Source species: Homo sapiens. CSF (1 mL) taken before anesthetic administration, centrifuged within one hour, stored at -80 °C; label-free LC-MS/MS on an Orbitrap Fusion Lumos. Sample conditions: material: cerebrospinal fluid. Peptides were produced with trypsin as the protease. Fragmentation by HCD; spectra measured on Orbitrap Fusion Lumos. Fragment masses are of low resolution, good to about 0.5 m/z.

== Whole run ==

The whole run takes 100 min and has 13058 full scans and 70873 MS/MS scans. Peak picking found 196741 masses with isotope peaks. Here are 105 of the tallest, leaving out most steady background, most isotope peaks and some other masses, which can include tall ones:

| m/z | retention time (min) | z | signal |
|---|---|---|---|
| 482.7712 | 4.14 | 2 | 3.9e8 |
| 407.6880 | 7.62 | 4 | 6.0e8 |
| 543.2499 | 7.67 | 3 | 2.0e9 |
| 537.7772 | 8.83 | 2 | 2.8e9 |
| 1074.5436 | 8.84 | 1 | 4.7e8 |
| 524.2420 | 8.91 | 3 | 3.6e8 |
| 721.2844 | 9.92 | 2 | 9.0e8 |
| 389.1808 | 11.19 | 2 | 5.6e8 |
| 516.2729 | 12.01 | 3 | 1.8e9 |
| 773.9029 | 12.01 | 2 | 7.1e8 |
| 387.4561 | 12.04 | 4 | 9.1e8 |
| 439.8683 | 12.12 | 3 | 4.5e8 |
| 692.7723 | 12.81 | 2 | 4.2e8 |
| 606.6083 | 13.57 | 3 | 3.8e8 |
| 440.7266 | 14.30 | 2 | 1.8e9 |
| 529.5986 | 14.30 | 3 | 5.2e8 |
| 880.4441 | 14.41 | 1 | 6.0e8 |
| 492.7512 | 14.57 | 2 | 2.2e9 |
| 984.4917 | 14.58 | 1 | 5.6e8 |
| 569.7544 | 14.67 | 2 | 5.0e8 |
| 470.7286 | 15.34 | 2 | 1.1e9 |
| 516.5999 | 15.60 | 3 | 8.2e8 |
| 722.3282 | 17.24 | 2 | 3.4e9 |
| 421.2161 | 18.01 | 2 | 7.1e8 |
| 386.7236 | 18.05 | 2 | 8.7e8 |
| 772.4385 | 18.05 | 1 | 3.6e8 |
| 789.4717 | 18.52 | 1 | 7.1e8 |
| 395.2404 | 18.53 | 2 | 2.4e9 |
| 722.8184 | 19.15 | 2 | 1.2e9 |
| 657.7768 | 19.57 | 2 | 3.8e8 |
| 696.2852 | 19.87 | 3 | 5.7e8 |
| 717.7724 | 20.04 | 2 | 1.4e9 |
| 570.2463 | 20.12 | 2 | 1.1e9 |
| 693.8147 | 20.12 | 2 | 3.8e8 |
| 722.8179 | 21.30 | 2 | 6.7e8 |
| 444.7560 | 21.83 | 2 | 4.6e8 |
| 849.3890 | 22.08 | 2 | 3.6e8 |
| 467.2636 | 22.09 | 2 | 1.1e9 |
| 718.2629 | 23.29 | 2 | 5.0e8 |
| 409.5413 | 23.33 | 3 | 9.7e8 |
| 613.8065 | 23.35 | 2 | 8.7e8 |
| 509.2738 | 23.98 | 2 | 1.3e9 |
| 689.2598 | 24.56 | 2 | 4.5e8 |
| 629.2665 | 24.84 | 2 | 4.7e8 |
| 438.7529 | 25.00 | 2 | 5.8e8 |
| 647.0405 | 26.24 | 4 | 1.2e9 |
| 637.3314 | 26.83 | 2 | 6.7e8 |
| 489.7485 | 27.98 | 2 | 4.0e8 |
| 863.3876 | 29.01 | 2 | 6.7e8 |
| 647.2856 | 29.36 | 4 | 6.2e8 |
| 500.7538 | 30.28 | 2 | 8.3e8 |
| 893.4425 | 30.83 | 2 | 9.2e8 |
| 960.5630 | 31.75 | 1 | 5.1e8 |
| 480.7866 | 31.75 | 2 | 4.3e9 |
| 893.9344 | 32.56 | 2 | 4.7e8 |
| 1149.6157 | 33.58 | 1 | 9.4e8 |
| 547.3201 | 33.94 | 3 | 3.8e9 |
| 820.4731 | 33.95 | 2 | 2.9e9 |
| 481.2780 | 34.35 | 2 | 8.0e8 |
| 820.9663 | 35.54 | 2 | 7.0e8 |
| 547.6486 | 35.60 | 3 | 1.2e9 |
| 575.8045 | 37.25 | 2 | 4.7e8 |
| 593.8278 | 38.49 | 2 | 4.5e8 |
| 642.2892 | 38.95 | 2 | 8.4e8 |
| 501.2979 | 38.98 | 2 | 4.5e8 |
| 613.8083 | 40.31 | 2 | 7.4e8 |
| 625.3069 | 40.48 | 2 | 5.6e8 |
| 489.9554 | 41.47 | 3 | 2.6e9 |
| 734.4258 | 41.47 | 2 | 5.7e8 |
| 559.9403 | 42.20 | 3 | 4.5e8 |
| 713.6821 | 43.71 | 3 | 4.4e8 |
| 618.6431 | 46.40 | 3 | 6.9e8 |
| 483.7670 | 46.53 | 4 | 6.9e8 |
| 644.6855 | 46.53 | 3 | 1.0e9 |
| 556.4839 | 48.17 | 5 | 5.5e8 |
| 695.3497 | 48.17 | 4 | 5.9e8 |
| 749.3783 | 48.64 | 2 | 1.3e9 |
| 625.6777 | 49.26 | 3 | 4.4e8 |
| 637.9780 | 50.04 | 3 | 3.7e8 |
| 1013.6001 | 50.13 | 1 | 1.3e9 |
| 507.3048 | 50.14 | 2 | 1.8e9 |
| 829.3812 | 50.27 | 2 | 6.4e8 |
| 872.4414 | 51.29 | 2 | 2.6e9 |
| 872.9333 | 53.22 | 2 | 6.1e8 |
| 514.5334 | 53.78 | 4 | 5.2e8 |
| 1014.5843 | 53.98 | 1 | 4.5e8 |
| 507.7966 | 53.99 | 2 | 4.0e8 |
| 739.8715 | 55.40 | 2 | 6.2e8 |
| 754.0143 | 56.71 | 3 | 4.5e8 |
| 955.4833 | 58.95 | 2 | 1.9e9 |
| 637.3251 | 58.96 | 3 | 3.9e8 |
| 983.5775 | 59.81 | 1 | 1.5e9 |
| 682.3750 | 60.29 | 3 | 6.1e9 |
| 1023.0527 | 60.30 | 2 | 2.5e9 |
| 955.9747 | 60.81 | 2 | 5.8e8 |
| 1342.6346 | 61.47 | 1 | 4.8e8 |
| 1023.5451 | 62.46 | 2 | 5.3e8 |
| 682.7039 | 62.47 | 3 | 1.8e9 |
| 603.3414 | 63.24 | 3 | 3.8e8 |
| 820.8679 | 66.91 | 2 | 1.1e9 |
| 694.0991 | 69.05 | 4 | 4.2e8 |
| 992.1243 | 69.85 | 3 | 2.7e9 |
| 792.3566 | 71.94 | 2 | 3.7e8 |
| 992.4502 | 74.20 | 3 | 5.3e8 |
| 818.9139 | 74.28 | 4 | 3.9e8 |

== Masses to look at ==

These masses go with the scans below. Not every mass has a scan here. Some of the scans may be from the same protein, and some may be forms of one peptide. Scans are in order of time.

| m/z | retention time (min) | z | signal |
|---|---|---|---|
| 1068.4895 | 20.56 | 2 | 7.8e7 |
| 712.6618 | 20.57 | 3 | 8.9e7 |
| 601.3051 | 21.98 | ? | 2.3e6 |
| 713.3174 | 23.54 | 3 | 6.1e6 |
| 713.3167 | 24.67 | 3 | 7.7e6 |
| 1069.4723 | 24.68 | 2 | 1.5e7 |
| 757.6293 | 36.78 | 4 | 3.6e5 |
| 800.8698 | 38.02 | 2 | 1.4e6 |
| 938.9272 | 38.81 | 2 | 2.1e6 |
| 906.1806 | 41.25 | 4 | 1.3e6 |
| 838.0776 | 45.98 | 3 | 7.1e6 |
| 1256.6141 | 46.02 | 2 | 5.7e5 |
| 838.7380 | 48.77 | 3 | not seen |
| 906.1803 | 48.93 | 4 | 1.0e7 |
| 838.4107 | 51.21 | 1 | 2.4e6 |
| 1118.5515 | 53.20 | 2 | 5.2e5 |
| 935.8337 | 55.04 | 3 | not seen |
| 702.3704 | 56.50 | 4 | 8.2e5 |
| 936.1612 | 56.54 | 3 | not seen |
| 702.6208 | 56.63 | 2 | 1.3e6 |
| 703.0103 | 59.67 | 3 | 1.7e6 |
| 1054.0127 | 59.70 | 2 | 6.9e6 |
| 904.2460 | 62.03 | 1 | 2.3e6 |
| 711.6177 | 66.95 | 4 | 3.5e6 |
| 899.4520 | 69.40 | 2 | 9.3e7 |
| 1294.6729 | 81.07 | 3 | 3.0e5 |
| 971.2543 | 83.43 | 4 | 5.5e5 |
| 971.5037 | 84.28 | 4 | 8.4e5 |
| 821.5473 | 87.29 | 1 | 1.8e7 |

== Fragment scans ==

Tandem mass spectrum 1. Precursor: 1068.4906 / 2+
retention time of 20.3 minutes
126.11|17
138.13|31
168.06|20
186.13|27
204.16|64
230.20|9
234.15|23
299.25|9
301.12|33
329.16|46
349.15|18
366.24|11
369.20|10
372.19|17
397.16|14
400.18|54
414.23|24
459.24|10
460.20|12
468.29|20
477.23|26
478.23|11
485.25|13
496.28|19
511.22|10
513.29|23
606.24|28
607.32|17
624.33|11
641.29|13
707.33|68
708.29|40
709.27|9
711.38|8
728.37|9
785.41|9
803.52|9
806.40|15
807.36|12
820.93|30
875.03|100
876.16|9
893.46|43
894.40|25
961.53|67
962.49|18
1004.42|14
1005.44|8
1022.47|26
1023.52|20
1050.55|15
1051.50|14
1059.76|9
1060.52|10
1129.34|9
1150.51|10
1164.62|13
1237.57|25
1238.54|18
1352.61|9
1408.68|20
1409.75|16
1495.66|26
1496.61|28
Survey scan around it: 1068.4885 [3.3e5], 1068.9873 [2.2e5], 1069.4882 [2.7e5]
Rank 1: VDNALQSGNSQESVTEQDSK
Reliability: 99%
Runners-up: none
From: Immunoglobulin kappa constant (IGKC, P01834) (or a close relative)
Peak labels: 234.15: y2+, 301.12: a3+, 329.16: b3+, 349.15: y3+, 372.19: a4+, 400.18: b4+, 459.24: y4-H2O+, 460.20: y4-NH3+, 477.23: y4+, 478.23: y4+ iso1, 485.25: a5+, 496.28: b5-NH3+, 513.29: b5+, 606.24: y5+, 624.33: b6-NH3+, 641.29: b6+, 707.33: y6+, 708.29: y6+ iso1, 711.38: b7-NH3+, 728.37: b7+, 785.41: b8+, 803.52: y15-H2O++, 806.40: y7+, 893.46: y8+, 894.40: y8+ iso1, 961.53: y18++, 1004.42: y9-H2O+, 1022.47: y9+, 1023.52: y9+ iso1, 1059.76: precursor-H2O++, 1150.51: y10+, 1237.57: y11+, 1238.54: y11+ iso1, 1408.68: y13+, 1409.75: y13+ iso1, 1495.66: y14+, 1496.61: y14+ iso1

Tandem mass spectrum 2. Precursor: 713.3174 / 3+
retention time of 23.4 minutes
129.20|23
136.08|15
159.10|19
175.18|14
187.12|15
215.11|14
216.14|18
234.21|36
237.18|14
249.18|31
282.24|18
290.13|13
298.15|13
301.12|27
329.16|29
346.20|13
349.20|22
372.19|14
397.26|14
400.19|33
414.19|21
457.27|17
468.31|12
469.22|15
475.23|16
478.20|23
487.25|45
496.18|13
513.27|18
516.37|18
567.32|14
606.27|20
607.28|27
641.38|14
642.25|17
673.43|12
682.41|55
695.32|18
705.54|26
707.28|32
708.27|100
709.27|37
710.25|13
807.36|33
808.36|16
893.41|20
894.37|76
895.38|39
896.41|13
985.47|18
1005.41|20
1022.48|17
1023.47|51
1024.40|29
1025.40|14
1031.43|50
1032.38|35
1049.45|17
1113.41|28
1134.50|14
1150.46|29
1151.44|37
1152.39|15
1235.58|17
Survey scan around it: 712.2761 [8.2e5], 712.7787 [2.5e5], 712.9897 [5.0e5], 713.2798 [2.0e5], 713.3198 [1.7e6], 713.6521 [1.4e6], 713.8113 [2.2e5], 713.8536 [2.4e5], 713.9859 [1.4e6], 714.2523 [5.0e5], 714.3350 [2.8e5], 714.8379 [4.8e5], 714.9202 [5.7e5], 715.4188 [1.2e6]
Rank 1: VDNALQSGNSQ(+0.98)ESVTEQ(+0.98)DSK
Reliability: 35%
Runners-up: VDNALQ(+0.98)SGNSQESVTEQ(+0.98)DSK, probability 30%; VDNALQSGN(+0.98)SQESVTEQ(+0.98)DSK, probability 25%
The peaks do not settle the modification site.
From: Immunoglobulin kappa constant (IGKC, P01834) (or a close relative)
Peak labels for the leading candidate: 129.20: y1-H2O+, 175.18: y3++, 187.12: a2+, 215.11: b2+, 216.14: y2-H2O+, 234.21: y2+, 301.12: a3+, 329.16: b3+, 349.20: y3+, 372.19: a4+, 400.19: b4+, 478.20: y4+, 513.27: b5+, 607.28: y5+, 641.38: b6+, 708.27: y6+, 709.27: y6+ iso1, 807.36: y7+, 808.36: y7+ iso1, 894.37: y8+, 1005.41: y9-H2O+, 1023.47: y9+, 1024.40: y9+ iso1, 1134.50: y10-H2O+

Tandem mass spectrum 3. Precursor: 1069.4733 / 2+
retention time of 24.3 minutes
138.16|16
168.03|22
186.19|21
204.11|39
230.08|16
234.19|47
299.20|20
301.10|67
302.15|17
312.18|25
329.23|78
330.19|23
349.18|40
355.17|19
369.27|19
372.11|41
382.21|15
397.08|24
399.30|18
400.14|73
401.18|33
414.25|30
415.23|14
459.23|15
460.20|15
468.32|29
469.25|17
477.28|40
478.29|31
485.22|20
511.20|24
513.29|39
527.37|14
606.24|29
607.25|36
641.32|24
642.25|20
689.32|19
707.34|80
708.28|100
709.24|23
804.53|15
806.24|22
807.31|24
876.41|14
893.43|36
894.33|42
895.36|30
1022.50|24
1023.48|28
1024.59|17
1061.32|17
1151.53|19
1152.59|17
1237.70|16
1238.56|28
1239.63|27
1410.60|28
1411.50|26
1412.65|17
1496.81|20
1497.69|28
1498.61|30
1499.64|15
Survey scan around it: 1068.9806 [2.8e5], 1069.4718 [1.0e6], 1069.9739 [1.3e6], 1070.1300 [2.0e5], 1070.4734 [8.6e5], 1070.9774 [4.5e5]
Relative to scan 1, the neutral mass is about 1.97 Da heavier. Recurring here: scan 1's b6+, y2+, y3+, y4+, y5+, y6+, y8+ and y9+.
Rank 1: VDNALQSGN(+0.98)SQ(+0.98)ESVTEQDSK
Reliability: 70%
Runners-up: VDNALQ(+0.98)SGNSQ(+0.98)ESVTEQDSK, probability 15%
The peaks do not settle the modification site.
From: Immunoglobulin kappa constant (IGKC, P01834) (or a close relative)
Peak labels for the leading candidate: 234.19: y2+, 301.10: a3+, 312.18: b3-NH3+, 329.23: b3+, 349.18: y3+, 382.21: b4-H2O+, 400.14: b4+, 459.23: y4-H2O+, 460.20: y4-NH3+, 477.28: y4+, 485.22: a5+, 513.29: b5+, 606.24: y5+, 641.32: b6+, 689.32: y6-H2O+, 707.34: y6+, 804.53: y15-H2O++, 876.41: y8-NH3+, 893.43: y8+, 1022.50: y9+, 1151.53: y10+, 1152.59: y10+ iso1, 1238.56: y11+, 1239.63: y11+ iso1, 1410.60: y13+, 1411.50: y13+ iso1, 1497.69: y14+, 1498.61: y14+ iso1

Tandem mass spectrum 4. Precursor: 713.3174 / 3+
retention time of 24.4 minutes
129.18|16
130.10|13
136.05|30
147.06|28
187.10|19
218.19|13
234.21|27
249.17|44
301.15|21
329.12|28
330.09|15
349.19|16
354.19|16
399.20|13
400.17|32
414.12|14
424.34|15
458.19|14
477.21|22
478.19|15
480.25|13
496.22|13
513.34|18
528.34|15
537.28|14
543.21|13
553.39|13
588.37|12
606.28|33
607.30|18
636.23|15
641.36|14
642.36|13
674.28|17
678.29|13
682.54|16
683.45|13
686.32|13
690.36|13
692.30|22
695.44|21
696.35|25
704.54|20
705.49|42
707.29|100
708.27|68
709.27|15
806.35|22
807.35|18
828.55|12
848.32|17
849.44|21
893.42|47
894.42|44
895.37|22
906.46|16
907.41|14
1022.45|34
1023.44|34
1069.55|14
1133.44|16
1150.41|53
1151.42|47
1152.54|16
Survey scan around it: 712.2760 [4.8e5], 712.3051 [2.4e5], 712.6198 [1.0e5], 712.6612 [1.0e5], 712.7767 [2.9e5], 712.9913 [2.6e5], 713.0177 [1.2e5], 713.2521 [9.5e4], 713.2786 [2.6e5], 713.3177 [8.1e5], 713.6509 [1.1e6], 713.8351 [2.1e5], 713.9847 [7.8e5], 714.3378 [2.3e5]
Rank 1: VDNALQ(+0.98)SGNSQ(+0.98)ESVTEQDSK
Reliability: 40%
Runners-up: VDNALQ(+0.98)SGN(+0.98)SQESVTEQDSK, probability 15%; VDNALQSGN(+0.98)SQ(+0.98)ESVTEQDSK, probability 15%; VDNALQ(+0.98)SGNSQESVTEQ(+0.98)DSK, probability 10%
The peaks do not settle the modification site.
From: Immunoglobulin kappa constant (IGKC, P01834) (or a close relative), if the peptide is right
Peak labels for the leading candidate: 147.06: y1+, 187.10: a2+, 234.21: y2+, 301.15: a3+, 329.12: b3+, 349.19: y3+, 354.19: y6++, 400.17: b4+, 477.21: y4+, 496.22: b5-NH3+, 513.34: b5+, 606.28: y5+, 705.49: y13++, 707.29: y6+, 806.35: y7+, 893.42: y8+, 1022.45: y9+, 1133.44: y10-H2O+

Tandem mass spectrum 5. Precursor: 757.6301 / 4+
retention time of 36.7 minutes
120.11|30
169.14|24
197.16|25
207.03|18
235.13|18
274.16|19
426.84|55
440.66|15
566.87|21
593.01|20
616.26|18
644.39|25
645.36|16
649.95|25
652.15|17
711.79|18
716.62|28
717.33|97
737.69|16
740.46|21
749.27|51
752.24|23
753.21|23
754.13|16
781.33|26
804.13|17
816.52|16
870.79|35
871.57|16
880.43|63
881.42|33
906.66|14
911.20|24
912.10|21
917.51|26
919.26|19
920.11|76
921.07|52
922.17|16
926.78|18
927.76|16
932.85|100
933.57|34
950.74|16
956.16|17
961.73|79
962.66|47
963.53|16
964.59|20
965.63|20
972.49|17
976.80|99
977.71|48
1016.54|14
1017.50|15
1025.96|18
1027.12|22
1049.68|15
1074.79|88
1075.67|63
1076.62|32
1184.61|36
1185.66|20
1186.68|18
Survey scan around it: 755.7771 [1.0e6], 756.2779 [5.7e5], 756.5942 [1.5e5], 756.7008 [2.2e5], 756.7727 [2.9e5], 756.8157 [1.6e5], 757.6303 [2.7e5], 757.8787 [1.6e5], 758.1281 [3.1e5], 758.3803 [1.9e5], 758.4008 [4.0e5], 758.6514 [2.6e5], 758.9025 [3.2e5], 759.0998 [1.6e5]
Rank 1: VHKEDDGVPVIC(+57.02)Q(+0.98)VEHPAVTGNLQTQR
Reliability: 80%
Runners-up: none
From: Cell adhesion molecule 1 (CADM1, Q9BY67), if the peptide is right
Peak labels: 440.66: b8++, 593.01: y11++, 645.36: y5+, 781.33: b7+, 816.52: y7+, 880.43: b8+, 881.42: b8+ iso1, 917.51: y8+, 920.11: y16++, 976.80: y17++ or y26+++, 1016.54: y9+, 1025.96: y18++, 1074.79: y19++, 1184.61: y11+, 1185.66: y11+ iso1

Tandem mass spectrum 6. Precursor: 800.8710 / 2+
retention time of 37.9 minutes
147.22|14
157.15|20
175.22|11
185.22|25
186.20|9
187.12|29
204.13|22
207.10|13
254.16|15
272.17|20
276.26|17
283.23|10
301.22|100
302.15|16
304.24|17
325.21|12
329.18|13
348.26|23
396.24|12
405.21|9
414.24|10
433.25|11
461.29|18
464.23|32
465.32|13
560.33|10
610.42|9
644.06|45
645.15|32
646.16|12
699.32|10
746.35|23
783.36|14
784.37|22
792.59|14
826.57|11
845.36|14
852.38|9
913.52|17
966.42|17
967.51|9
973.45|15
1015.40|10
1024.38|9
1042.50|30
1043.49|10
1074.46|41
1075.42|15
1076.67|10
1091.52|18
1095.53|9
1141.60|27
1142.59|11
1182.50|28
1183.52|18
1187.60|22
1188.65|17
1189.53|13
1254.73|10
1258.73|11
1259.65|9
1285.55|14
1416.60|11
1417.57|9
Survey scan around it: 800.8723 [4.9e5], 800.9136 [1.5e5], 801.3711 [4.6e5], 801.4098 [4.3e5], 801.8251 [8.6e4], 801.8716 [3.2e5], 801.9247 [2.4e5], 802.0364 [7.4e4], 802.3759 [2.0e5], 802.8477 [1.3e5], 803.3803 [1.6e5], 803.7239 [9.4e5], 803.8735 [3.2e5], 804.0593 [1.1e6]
Rank 1: IASFSQ(+0.98)NC(+57.02)DIYPGK
Reliability: 70%
Runners-up: IASFSQN(+0.98)C(+57.02)DIYPGK, probability 25%
The peaks do not settle the modification site.
From: Kininogen-1 (KNG1, P01042)
Peak labels for the leading candidate: 147.22: y1+, 157.15: a2+, 185.22: b2+, 187.12: y2-NH3+, 204.13: y2+, 254.16: b3-H2O+, 272.17: b3+, 283.23: y3-H2O+, 301.22: y3+, 464.23: y4+, 465.32: y4+ iso1, 560.33: y5-NH3+, 852.38: y7+, 966.42: y8+, 967.51: y8+ iso1, 1024.38: b9+, 1095.53: y9+, 1182.50: y10+, 1183.52: y10+ iso1, 1416.60: y12+, 1417.57: y12+ iso1

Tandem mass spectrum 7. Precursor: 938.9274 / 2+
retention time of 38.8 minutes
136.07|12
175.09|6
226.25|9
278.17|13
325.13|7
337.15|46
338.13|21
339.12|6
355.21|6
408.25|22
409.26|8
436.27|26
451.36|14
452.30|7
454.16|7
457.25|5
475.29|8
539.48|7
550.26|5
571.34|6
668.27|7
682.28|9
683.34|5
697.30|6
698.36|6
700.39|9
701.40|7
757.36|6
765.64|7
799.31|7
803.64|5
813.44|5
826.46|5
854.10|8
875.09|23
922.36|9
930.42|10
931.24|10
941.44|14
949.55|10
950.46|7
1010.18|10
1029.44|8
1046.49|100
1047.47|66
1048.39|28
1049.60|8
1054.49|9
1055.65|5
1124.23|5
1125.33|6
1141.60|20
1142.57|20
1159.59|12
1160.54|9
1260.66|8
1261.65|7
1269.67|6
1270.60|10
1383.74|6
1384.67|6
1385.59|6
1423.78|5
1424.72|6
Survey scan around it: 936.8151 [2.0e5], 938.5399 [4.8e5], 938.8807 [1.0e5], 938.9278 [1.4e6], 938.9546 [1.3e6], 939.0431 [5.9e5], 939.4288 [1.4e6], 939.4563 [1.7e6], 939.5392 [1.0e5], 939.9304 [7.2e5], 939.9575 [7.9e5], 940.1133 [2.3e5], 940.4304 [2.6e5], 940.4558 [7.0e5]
Rank 1: YNSQNQSNN(+0.98)Q(+0.98)FVLYR
Reliability: 70%
Runners-up: YNSQNQ(+0.98)SNNQ(+0.98)FVLYR, probability 10%; YNSQN(+0.98)QSNNQ(+0.98)FVLYR, probability 5%
The peaks do not settle the modification site.
From: Kininogen-1 (KNG1, P01042)
Peak labels for the leading candidate: 175.09: y1+, 278.17: b2+, 337.15: a3+, 451.36: y3+, 475.29: b4-H2O+, 550.26: y4+, 697.30: y5+, 826.46: y6+, 941.44: y7+, 1142.57: y9+, 1270.60: y10+, 1384.67: y11+, 1385.59: y11+ iso1

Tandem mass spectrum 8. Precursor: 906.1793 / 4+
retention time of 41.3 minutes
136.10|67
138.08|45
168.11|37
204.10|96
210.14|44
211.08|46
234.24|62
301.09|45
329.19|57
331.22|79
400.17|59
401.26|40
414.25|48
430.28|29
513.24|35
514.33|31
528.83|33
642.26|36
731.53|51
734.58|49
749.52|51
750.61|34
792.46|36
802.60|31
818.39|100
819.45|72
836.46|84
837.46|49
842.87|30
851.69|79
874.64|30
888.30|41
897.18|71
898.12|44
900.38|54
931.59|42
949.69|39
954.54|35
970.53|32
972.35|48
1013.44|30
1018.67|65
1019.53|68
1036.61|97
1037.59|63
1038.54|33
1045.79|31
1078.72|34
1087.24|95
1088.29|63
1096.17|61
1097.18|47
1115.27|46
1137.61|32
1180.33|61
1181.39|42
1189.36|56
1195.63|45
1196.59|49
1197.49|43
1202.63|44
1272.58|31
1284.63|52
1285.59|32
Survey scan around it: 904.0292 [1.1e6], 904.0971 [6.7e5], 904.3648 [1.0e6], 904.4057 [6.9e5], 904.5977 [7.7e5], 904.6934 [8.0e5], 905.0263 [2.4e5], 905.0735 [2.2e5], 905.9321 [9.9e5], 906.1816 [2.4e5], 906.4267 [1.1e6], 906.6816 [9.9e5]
Rank 1: VDN(+0.98)ALQSGNSQESVTEQDSKDSTYSLSSTLTLSK as its M+1 isotope
Reliability: 65%
Runners-up: VDNALQSGNSQESVTEQ(+0.98)DSKDSTYSLSSTLTLSK as its M+1 isotope, probability 10%
From: Immunoglobulin kappa constant (IGKC, P01834) (or a close relative), if the peptide is right
Peak labels for the leading candidate: 136.10: imm Y, 234.24: y2+, 430.28: y4-H2O+, 642.26: b6+, 749.52: y7+, 836.46: y8+, 837.46: y8+ iso1, 900.38: b9+, 949.69: y9+, 1036.61: y10+, 1037.59: y10+ iso1, 1045.79: y19++, 1096.17: y20++, 1189.36: y22++

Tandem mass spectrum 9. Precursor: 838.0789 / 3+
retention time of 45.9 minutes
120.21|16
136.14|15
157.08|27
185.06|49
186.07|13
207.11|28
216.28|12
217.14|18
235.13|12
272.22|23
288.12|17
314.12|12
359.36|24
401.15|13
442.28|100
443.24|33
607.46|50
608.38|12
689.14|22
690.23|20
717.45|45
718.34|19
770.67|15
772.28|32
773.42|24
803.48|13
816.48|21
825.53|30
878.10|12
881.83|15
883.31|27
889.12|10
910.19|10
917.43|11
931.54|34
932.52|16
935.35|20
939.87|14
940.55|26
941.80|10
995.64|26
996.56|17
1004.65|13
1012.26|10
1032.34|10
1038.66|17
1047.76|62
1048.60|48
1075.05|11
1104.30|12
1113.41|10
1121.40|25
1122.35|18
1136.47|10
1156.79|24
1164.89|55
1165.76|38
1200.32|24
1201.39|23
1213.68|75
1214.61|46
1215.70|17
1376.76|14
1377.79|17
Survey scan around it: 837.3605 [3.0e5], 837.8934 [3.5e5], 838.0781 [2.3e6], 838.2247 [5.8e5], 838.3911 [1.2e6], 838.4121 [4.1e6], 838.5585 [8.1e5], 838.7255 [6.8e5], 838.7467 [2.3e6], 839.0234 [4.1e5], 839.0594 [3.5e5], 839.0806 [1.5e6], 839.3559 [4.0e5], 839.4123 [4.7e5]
Rank 1: IASFSQNC(+57.02)DIYPGKDFVQPPTK
Reliability: 98%
Runners-up: none
From: Kininogen-1 (KNG1, P01042)
Peak labels: 120.21: imm F, 136.14: imm Y, 157.08: a2+, 185.06: b2+, 272.22: b3+, 401.15: b4-H2O+, 442.28: y4+, 443.24: y4+ iso1, 607.46: y11++, 689.14: y12++, 816.48: y7+, 883.31: y15++, 931.54: y8+, 932.52: y8+ iso1, 939.87: y16++, 1038.66: y18-H2O++, 1047.76: y18++, 1121.40: y19++, 1136.47: b10+, 1164.89: y20++, 1200.32: y21++, 1213.68: y11+, 1214.61: y11+ iso1, 1376.76: y12+

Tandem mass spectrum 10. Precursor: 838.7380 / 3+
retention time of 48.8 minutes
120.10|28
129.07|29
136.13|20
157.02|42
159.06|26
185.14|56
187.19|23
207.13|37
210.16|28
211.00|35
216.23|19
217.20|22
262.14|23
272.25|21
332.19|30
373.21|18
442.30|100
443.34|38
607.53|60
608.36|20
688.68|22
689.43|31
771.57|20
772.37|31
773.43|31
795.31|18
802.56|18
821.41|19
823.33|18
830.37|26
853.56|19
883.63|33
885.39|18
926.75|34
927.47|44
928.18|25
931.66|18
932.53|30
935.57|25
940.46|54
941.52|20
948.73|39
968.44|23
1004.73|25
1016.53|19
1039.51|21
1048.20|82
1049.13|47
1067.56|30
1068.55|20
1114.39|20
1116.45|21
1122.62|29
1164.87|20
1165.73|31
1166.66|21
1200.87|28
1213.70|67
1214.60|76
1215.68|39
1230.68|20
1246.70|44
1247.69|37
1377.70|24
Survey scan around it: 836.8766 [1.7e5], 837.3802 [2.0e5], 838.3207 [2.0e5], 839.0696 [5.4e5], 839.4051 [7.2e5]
Rank 1: IASFSQNC(+57.02)DIYPGKDFVQ(+0.98)PPTK as its M+1 isotope
Reliability: 85%
Runners-up: none
From: Kininogen-1 (KNG1, P01042)
Peak labels: 120.10: imm F, 129.07: y1-H2O+, 136.13: imm Y, 157.02: a2+, 185.14: b2+, 272.25: b3+, 442.30: y4+, 443.34: y4+ iso1, 689.43: y12++, 883.63: y15++, 931.66: y16-H2O++, 932.53: y8+, 940.46: y16++, 1004.73: y17++, 1048.20: y18++, 1164.87: y20++, 1200.87: y21++, 1214.60: y11+, 1215.68: y11+ iso1, 1377.70: y12+

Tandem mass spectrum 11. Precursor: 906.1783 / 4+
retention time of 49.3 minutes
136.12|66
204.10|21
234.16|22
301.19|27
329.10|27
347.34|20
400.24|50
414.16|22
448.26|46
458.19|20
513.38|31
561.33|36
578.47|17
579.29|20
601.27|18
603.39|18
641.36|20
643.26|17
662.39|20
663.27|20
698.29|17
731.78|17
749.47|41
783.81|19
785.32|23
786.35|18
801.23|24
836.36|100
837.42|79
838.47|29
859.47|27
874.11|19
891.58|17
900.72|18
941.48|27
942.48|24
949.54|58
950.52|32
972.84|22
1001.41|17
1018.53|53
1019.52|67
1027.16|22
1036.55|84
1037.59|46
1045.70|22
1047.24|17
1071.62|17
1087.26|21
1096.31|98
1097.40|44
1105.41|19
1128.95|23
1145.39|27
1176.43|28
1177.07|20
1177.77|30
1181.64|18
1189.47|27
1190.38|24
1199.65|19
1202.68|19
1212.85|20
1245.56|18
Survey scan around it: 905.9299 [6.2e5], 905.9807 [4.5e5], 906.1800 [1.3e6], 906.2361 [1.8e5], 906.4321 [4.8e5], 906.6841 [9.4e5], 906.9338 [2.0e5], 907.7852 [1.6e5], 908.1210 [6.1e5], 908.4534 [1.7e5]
Rank 1: VDNALQSGN(+0.98)SQESVTEQDSKDSTYSLSSTLTLSK as its M+1 isotope
Reliability: 65%
Runners-up: VDNALQSGNSQ(+0.98)ESVTEQDSKDSTYSLSSTLTLSK as its M+1 isotope, probability 10%
From: Immunoglobulin kappa constant (IGKC, P01834) (or a close relative), if the peptide is right
Peak labels for the leading candidate: 136.12: imm Y, 234.16: y2+, 301.19: a3+, 329.10: b3+, 347.34: y3+, 400.24: b4+, 448.26: y4+, 513.38: b5+, 561.33: y5+, 641.36: b6+, 662.39: y6+, 749.47: y7+, 785.32: b8+, 836.36: y8+, 859.47: y16++, 949.54: y9+, 950.52: y9+ iso1, 1018.53: y10-H2O+, 1019.52: y10-NH3+, 1036.55: y10+, 1037.59: y10+ iso1, 1045.70: y19++, 1096.31: y20++, 1181.64: y11-H2O+, 1189.47: y22++, 1199.65: y11+, 1202.68: b23-H2O++

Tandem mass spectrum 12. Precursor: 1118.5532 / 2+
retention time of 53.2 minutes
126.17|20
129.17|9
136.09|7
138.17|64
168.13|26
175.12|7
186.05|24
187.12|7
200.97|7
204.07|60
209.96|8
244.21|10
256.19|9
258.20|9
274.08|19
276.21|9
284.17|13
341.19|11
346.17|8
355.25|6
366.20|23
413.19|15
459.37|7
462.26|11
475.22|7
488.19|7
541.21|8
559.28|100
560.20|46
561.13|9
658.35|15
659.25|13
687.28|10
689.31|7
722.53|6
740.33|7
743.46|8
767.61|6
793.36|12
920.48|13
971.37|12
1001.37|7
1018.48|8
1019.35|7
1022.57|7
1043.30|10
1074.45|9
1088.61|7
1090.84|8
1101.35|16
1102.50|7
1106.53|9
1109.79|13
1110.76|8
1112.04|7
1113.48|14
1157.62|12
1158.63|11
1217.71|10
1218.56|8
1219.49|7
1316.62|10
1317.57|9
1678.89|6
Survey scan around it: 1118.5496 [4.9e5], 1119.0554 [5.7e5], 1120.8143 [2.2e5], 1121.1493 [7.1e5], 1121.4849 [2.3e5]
Rank 1: KLGQ(+0.98)SLDC(+57.02)NAEVYVVPWEK
Reliability: 60%
Runners-up: KLGQSLDC(+57.02)N(+0.98)AEVYVVPWEK, probability 25%
The peaks do not settle the modification site.
From: Kininogen-1 (KNG1, P01042)
Peak labels for the leading candidate: 129.17: y1-H2O+, 136.09: imm Y, 258.20: y2-H2O+, 276.21: y2+, 462.26: y3+, 541.21: y4-H2O+, 559.28: y4+, 560.20: y4+ iso1, 658.35: y5+, 743.46: b7+, 920.48: y7+, 1001.37: y8-H2O+, 1088.61: b10+, 1109.79: precursor-H2O++, 1217.71: b11+, 1218.56: b11+ iso1, 1316.62: b12+, 1317.57: b12+ iso1

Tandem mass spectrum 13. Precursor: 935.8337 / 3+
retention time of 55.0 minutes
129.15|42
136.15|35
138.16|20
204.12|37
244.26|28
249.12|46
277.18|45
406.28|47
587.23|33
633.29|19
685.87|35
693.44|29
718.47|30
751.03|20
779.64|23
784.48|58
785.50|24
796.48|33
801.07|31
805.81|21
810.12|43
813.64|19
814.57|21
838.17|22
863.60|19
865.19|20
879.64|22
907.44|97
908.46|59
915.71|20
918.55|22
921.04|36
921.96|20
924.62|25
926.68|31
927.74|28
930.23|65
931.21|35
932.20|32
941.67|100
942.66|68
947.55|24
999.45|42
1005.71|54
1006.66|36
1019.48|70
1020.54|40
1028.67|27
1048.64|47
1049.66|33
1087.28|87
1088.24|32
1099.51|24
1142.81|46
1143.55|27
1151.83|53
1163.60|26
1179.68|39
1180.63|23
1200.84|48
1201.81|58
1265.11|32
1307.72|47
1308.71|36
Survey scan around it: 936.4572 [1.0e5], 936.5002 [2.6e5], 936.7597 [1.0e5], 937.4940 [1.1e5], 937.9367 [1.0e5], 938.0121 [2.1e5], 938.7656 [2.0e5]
Rank 1: YLEVQYKPQVHIQMTYPLQGLTR
Reliability: 99%
Runners-up: none
From: Cell adhesion molecule 1 (CADM1, Q9BY67)
Peak labels: 136.15: imm Y, 249.12: a2+, 277.18: b2+, 406.28: b3+, 633.29: b5+, 693.44: b11++, 779.64: y13++, 784.48: y7+, 785.50: y7+ iso1, 796.48: b6+, 801.07: y20+++, 879.64: b14++, 924.62: b7+, 941.67: y16++, 947.55: y8+, 1005.71: y17++, 1048.64: y9+, 1049.66: y9+ iso1, 1087.28: y18++, 1179.68: y10+, 1200.84: y20++, 1265.11: y21++, 1307.72: y11+, 1308.71: y11+ iso1

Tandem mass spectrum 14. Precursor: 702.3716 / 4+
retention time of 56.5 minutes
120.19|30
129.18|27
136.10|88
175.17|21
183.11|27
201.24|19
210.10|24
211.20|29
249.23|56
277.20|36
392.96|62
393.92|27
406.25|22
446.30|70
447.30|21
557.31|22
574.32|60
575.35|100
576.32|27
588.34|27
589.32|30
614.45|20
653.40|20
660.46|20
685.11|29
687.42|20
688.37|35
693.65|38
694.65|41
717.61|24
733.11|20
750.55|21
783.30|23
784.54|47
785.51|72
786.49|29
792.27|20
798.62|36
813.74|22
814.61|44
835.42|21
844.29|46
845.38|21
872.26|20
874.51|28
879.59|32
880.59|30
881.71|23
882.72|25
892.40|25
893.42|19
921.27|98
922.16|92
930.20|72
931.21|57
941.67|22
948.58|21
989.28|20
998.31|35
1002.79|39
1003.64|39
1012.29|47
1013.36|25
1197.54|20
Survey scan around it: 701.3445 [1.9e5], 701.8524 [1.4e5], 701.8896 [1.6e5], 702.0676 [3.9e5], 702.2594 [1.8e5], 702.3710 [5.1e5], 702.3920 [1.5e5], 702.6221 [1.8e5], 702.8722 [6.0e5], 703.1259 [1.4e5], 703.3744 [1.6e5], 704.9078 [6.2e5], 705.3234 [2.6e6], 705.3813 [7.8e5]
Rank 1: YLEVQYKPQ(+0.98)VHIQMTYPLQGLTR
Reliability: 30%
Runners-up: YLEVQYKPQVHIQMTYPLQ(+0.98)GLTR, probability 20%; YLEVQ(+0.98)YKPQVHIQMTYPLQGLTR, probability 15%; YLEVQYKPQVHIQ(+0.98)MTYPLQGLTR, probability 15%
The peaks do not settle the modification site.
From: Cell adhesion molecule 1 (CADM1, Q9BY67)
Peak labels for the leading candidate: 136.10: imm Y, 175.17: y1+, 249.23: a2+, 277.20: b2+, 392.96: y7++, 406.25: b3+, 446.30: y4+, 447.30: y4+ iso1, 557.31: y5-NH3+, 574.32: y5+, 685.11: b11-H2O++, 687.42: y6+, 693.65: b11++, 750.55: b12++, 784.54: y7+, 814.61: b13++, 844.29: y21+++, 1012.29: b16++

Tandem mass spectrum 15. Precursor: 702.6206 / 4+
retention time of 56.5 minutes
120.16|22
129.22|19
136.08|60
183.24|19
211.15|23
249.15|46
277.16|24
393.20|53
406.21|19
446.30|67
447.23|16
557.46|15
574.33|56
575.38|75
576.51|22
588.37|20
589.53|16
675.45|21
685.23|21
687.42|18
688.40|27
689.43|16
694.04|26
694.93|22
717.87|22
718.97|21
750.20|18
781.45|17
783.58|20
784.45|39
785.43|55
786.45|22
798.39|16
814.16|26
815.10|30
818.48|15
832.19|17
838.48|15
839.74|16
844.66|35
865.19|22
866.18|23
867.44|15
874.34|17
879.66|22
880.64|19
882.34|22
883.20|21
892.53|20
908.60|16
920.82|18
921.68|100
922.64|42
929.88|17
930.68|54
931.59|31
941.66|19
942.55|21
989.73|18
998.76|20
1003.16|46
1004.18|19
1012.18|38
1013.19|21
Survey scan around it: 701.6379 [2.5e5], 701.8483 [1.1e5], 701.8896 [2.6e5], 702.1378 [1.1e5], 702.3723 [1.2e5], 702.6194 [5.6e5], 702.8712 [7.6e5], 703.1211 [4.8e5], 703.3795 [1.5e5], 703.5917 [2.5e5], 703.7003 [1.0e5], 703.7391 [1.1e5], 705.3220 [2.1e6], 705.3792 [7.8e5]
Rank 1: YLEVQYKPQVHIQMTYPLQ(+0.98)GLTR as its M+1 isotope
Reliability: 45%
Runners-up: YLEVQYKPQ(+0.98)VHIQMTYPLQGLTR as its M+1 isotope, probability 35%
From: Cell adhesion molecule 1 (CADM1, Q9BY67)
Peak labels for the leading candidate: 136.08: imm Y, 249.15: a2+, 277.16: b2+, 393.20: y7++, 406.21: b3+, 446.30: y4+, 447.23: y4+ iso1, 575.38: y5+, 576.51: y5+ iso1, 688.40: y6+, 689.43: y6+ iso1, 750.20: b12++, 785.43: y7+, 786.45: y7+ iso1, 814.16: b13++, 879.66: b14++, 929.88: b15++

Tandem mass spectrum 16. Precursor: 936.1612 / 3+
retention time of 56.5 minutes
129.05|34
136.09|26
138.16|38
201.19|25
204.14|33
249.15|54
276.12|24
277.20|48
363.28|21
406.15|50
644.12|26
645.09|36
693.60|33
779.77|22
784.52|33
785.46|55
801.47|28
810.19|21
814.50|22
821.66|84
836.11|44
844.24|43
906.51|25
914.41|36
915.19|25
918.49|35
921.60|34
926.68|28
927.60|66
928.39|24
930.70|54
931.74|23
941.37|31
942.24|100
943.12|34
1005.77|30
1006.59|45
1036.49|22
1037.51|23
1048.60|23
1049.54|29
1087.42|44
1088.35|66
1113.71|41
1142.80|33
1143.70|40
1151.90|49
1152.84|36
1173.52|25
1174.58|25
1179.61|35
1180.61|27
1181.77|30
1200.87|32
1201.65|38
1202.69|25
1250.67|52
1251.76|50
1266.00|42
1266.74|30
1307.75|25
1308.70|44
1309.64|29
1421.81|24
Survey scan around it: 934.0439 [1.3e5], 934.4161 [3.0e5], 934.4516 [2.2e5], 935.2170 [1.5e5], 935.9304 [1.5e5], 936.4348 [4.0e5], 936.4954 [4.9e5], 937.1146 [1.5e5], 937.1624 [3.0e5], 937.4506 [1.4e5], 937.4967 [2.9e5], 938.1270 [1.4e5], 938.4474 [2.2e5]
Compared with scan 13, this peptide measures about 0.98 Da heavier. The peaks in common include that scan's b2+, b3+, b11++, y7+, y9+, y10+, y13++ and y18++.
Rank 1: YLEVQYKPQVHIQ(+0.98)MTYPLQGLTR
Reliability: 85%
Runners-up: YLEVQYKPQVHIQMTYPLQ(+0.98)GLTR, probability 10%
The peaks do not settle the modification site.
From: Cell adhesion molecule 1 (CADM1, Q9BY67)
Peak labels for the leading candidate: 136.09: imm Y, 249.15: a2+, 276.12: y2+, 277.20: b2+, 406.15: b3+, 693.60: b11++, 779.77: y13++, 784.52: y7+, 814.50: b13++, 844.24: y21+++, 906.51: b7-H2O+, 930.70: b15++, 942.24: y16++, 1048.60: y9+, 1087.42: y18++, 1151.90: y19++, 1179.61: y10+, 1180.61: y10+ iso1, 1200.87: b20-H2O++ or y20++, 1266.00: y21++ or b21++, 1307.75: b22-H2O++, 1308.70: y11+, 1309.64: y11+ iso1, 1421.81: y12+

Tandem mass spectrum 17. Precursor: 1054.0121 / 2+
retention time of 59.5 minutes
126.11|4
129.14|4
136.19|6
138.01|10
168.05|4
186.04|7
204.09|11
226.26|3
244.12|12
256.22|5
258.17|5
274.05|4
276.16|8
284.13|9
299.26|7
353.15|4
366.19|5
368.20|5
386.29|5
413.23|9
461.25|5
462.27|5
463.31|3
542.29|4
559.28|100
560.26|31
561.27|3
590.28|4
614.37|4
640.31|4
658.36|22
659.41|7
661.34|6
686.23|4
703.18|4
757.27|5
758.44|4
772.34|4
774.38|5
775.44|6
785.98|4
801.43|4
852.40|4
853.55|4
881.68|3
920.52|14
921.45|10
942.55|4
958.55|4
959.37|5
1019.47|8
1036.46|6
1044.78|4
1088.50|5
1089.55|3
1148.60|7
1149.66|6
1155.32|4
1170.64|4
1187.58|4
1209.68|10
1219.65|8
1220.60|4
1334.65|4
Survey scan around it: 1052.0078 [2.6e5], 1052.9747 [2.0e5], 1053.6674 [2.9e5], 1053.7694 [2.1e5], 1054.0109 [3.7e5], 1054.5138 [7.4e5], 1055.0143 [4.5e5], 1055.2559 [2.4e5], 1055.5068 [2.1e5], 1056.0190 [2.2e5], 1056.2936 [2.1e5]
Rank 1: LGQSLDC(+57.02)NAEVYVVPWEK
Reliability: 99%
Runners-up: none
From: Kininogen-1 (KNG1, P01042)
Peak labels: 129.14: y1-H2O+, 136.19: imm Y, 258.17: y2-H2O+, 276.16: y2+, 299.26: b3+, 368.20: b4-H2O+, 386.29: b4+, 462.27: y3+, 542.29: y4-NH3+, 559.28: y4+, 560.26: y4+ iso1, 614.37: b6+, 640.31: y5-H2O+, 658.36: y5+, 659.41: y5+ iso1, 757.27: b7-NH3+, 774.38: b7+, 920.52: y7+, 921.45: y7+ iso1, 959.37: b9+, 1019.47: y8+, 1088.50: b10+, 1089.55: b10+ iso1, 1148.60: y9+, 1149.66: y9+ iso1, 1187.58: b11+, 1219.65: y10+, 1220.60: y10+ iso1

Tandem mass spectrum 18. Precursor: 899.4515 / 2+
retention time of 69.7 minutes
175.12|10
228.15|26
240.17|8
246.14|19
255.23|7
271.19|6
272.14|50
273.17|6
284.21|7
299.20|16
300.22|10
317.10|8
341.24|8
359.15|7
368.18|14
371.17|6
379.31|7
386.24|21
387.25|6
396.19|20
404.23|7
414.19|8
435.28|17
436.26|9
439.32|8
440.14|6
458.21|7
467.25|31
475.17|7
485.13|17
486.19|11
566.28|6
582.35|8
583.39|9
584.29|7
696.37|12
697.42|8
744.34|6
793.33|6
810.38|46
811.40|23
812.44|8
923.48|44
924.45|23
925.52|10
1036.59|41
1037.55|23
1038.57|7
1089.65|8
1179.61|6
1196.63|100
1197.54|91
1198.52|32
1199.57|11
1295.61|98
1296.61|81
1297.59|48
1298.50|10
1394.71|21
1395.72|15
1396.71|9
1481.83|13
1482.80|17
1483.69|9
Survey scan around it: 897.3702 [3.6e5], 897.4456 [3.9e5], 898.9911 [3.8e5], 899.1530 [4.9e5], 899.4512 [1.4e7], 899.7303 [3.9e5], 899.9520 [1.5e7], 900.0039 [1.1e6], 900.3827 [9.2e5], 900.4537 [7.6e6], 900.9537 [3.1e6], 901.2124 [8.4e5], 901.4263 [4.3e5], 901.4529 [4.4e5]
Rank 1: SGTASVVC(+57.02)LLNNFYPR
Reliability: 99%
Runners-up: none
From: Immunoglobulin kappa constant (IGKC, P01834) (or a close relative)
Peak labels: 175.12: y1+, 228.15: b3-H2O+, 246.14: b3+, 255.23: y2-NH3+, 272.14: y2+, 299.20: b4-H2O+, 317.10: b4+, 386.24: b5-H2O+, 387.25: b5-H2O+ iso1, 404.23: b5+, 435.28: y3+, 475.17: a6+, 485.13: b6-H2O+, 582.35: y4+, 696.37: y5+, 744.34: b8-H2O+, 793.33: y6-NH3+, 810.38: y6+, 811.40: y6+ iso1, 923.48: y7+, 924.45: y7+ iso1, 1036.59: y8+, 1037.55: y8+ iso1, 1179.61: y9-NH3+, 1196.63: y9+, 1197.54: y9+ iso1, 1295.61: y10+, 1296.61: y10+ iso1, 1394.71: y11+, 1395.72: y11+ iso1, 1481.83: y12+

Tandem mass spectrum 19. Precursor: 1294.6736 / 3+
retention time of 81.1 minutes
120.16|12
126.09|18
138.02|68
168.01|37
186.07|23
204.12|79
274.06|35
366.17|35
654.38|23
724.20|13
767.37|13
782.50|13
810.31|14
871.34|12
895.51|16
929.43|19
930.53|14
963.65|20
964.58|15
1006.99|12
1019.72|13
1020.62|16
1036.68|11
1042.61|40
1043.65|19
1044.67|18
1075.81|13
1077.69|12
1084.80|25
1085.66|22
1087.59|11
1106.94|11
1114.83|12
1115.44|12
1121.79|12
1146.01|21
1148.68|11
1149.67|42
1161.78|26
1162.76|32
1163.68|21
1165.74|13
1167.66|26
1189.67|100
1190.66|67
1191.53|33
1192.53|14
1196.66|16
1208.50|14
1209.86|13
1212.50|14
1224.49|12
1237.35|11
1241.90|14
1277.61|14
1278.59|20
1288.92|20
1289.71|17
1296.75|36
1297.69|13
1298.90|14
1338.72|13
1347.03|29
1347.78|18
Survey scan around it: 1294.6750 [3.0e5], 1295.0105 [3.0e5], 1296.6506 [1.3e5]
Rank 1: RTVAAPSVFIFPPSDEQLKSGTASVVC(+57.02)LLNNFYPR as its M+1 isotope
Reliability: 55%
Runners-up: RTVAAPSVFIFPPSDEQ(+0.98)LKSGTASVVC(+57.02)LLNNFYPR, probability 15%
From: Immunoglobulin kappa constant (IGKC, P01834), if the peptide is right
Peak labels for the leading candidate: 120.16: imm F, 782.50: b8+, 810.31: y6+, 929.43: b9+, 930.53: b9+ iso1, 963.65: y17++, 1036.68: y8+, 1042.61: b10+ or b19++, 1114.83: b21++, 1148.68: y20++, 1149.67: b32+++, 1189.67: b11+, 1190.66: b11+ iso1, 1196.66: y9+, 1277.61: y10-H2O+, 1278.59: y10-NH3+, 1347.03: y24++

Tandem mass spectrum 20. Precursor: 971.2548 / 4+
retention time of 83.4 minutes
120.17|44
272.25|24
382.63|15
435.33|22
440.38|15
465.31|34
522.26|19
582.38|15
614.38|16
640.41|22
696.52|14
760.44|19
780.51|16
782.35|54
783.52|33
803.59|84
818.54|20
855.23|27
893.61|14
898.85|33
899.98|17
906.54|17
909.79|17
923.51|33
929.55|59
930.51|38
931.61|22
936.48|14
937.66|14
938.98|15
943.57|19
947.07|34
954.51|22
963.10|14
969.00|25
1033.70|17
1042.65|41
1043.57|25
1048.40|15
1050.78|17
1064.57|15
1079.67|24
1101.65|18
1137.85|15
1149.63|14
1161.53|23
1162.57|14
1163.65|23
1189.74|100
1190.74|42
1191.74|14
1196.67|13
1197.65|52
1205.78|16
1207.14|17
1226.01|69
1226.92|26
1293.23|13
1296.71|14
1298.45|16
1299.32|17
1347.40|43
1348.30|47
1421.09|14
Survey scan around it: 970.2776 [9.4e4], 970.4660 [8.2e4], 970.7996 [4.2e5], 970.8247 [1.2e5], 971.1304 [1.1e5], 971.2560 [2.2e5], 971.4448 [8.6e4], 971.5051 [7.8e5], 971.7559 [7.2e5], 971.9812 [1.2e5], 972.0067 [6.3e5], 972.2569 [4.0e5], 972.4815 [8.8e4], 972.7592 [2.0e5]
Rank 1: RTVAAPSVFIFPPSDEQLKSGTASVVC(+57.02)LLN(+0.98)NFYPR
Reliability: 40%
Runners-up: RTVAAPSVFIFPPSDEQ(+0.98)LKSGTASVVC(+57.02)LLNNFYPR, probability 15%; RTVAAPSVFIFPPSDEQLKSGTASVVC(+57.02)LLNN(+0.98)FYPR, probability 5%; RTVAAPSVFIFPPSDEQLKSGTASVVC(+57.02)LLNNFYPR as its M+1 isotope, probability 5%
From: Immunoglobulin kappa constant (IGKC, P01834), if the peptide is right
Peak labels for the leading candidate: 120.17: imm F, 272.25: y2+, 435.33: y3+, 465.31: b9++, 582.38: y4+, 696.52: y5+, 898.85: y24+++, 906.54: y7-H2O+, 929.55: b9+, 930.51: b9+ iso1, 1033.70: b19-H2O++, 1042.65: b10+ or b19++, 1189.74: b11+, 1190.74: b11+ iso1, 1197.65: y9+, 1296.71: y10+, 1347.40: y24++, 1421.09: y25++

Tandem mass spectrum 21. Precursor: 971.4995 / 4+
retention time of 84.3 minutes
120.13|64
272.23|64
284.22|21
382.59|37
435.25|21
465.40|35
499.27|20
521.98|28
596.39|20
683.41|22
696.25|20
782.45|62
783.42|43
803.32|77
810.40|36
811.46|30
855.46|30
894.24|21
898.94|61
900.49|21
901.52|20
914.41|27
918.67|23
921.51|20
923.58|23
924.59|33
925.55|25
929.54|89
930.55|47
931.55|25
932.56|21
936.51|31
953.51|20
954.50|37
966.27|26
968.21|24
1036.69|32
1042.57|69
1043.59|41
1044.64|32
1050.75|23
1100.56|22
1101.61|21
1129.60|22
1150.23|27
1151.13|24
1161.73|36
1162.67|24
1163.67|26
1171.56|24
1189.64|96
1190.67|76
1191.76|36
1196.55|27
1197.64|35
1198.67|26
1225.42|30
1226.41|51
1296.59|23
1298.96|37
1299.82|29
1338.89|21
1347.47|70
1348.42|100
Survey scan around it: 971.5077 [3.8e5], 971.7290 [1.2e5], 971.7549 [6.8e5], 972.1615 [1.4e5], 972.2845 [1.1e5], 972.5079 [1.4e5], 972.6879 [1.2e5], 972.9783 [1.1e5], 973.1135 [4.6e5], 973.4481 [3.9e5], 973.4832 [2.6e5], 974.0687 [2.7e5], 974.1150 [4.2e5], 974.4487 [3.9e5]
Rank 1: RTVAAPSVFIFPPSDEQ(+0.98)LKSGTASVVC(+57.02)LLN(+0.98)NFYPR
Reliability: 35%
Runners-up: RTVAAPSVFIFPPSDEQLKSGTASVVC(+57.02)LLN(+0.98)NFYPR as its M+1 isotope, probability 20%; RTVAAPSVFIFPPSDEQ(+0.98)LKSGTASVVC(+57.02)LLNNFYPR as its M+1 isotope, probability 10%
The extra dalton could be deamidation or an isotope peak.
From: Immunoglobulin kappa constant (IGKC, P01834), if the peptide is right
Peak labels for the leading candidate: 120.13: imm F, 272.23: y2+, 435.25: y3+, 465.40: b9++, 499.27: b5+, 521.98: b10++, 596.39: b6+, 683.41: b7+, 696.25: y5+, 782.45: b8+, 898.94: y24+++, 924.59: y7+, 925.55: y7+ iso1, 929.54: b9+, 930.55: b9+ iso1, 1042.57: b10+, 1043.59: b10+ iso1, 1189.64: b11+, 1190.67: b11+ iso1, 1197.64: y9+, 1198.67: y9+ iso1, 1296.59: y10+, 1298.96: y23++, 1338.89: y24-H2O++, 1347.47: y24++

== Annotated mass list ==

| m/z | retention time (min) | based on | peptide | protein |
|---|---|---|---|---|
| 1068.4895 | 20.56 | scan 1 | VDNALQSGNSQESVTEQDSK | IGKC (or a close relative) |
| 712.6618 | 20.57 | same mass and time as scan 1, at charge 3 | VDNALQSGNSQESVTEQDSK | IGKC (or a close relative) |
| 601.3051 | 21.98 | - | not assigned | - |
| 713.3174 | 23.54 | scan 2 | VDNALQSGNSQ(+0.98)ESVTEQ(+0.98)DSK (site uncertain) | IGKC (or a close relative) |
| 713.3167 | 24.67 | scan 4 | VDNALQ(+0.98)SGNSQ(+0.98)ESVTEQDSK (only a guess) | IGKC (or a close relative), if the peptide is right |
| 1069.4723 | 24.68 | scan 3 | VDNALQSGN(+0.98)SQ(+0.98)ESVTEQDSK (site uncertain) | IGKC (or a close relative) |
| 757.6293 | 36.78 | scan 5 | VHKEDDGVPVIC(+57.02)Q(+0.98)VEHPAVTGNLQTQR (uncertain) | CADM1, if the peptide is right |
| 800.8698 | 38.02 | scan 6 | IASFSQ(+0.98)NC(+57.02)DIYPGK (site uncertain) | KNG1 |
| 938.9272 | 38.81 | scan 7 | YNSQNQSNN(+0.98)Q(+0.98)FVLYR (site uncertain) | KNG1 |
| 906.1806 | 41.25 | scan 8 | VDN(+0.98)ALQSGNSQESVTEQDSKDSTYSLSSTLTLSK as its M+1 isotope (uncertain) | IGKC (or a close relative), if the peptide is right |
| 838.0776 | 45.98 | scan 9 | IASFSQNC(+57.02)DIYPGKDFVQPPTK | KNG1 |
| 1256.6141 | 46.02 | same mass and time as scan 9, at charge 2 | IASFSQNC(+57.02)DIYPGKDFVQPPTK | KNG1 |
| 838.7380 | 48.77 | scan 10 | IASFSQNC(+57.02)DIYPGKDFVQ(+0.98)PPTK as its M+1 isotope | KNG1 |
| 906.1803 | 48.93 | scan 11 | VDNALQSGN(+0.98)SQESVTEQDSKDSTYSLSSTLTLSK as its M+1 isotope (uncertain) | IGKC (or a close relative), if the peptide is right |
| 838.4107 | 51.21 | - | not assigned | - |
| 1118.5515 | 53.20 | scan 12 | KLGQ(+0.98)SLDC(+57.02)NAEVYVVPWEK (site uncertain) | KNG1 |
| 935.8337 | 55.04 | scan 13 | YLEVQYKPQVHIQMTYPLQGLTR | CADM1 |
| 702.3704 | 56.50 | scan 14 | YLEVQYKPQ(+0.98)VHIQMTYPLQGLTR (site uncertain) | CADM1 |
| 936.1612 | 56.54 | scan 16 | YLEVQYKPQVHIQ(+0.98)MTYPLQGLTR (site uncertain) | CADM1 |
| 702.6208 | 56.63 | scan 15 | YLEVQYKPQVHIQMTYPLQ(+0.98)GLTR as its M+1 isotope (uncertain) | CADM1 |
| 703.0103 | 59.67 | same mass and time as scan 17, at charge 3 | LGQSLDC(+57.02)NAEVYVVPWEK | KNG1 |
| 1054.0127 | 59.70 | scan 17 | LGQSLDC(+57.02)NAEVYVVPWEK | KNG1 |
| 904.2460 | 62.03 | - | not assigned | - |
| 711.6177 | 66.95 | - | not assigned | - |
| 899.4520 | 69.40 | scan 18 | SGTASVVC(+57.02)LLNNFYPR | IGKC (or a close relative) |
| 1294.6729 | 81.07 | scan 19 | RTVAAPSVFIFPPSDEQLKSGTASVVC(+57.02)LLNNFYPR as its M+1 isotope (uncertain) | IGKC, if the peptide is right |
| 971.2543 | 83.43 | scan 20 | RTVAAPSVFIFPPSDEQLKSGTASVVC(+57.02)LLN(+0.98)NFYPR (only a guess) | IGKC, if the peptide is right |
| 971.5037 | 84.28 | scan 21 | RTVAAPSVFIFPPSDEQ(+0.98)LKSGTASVVC(+57.02)LLN(+0.98)NFYPR (only a guess) | IGKC, if the peptide is right |
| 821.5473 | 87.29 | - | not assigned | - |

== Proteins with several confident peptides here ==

- Scans 1, 2, 3 and 18: 2 peptides of Immunoglobulin kappa constant (IGKC, P01834). These scans cover residues 20-35 and 43-62 of its 107 residues. Each could also come from a close relative. Scans 4, 8, 11, 19, 20 and 21 may belong here too.
- Scans 6, 7, 9, 10, 12 and 17: 5 peptides of Kininogen-1 (KNG1, P01042). These scans cover residues 44-58, 241-262 and 344-362 of its 644 residues.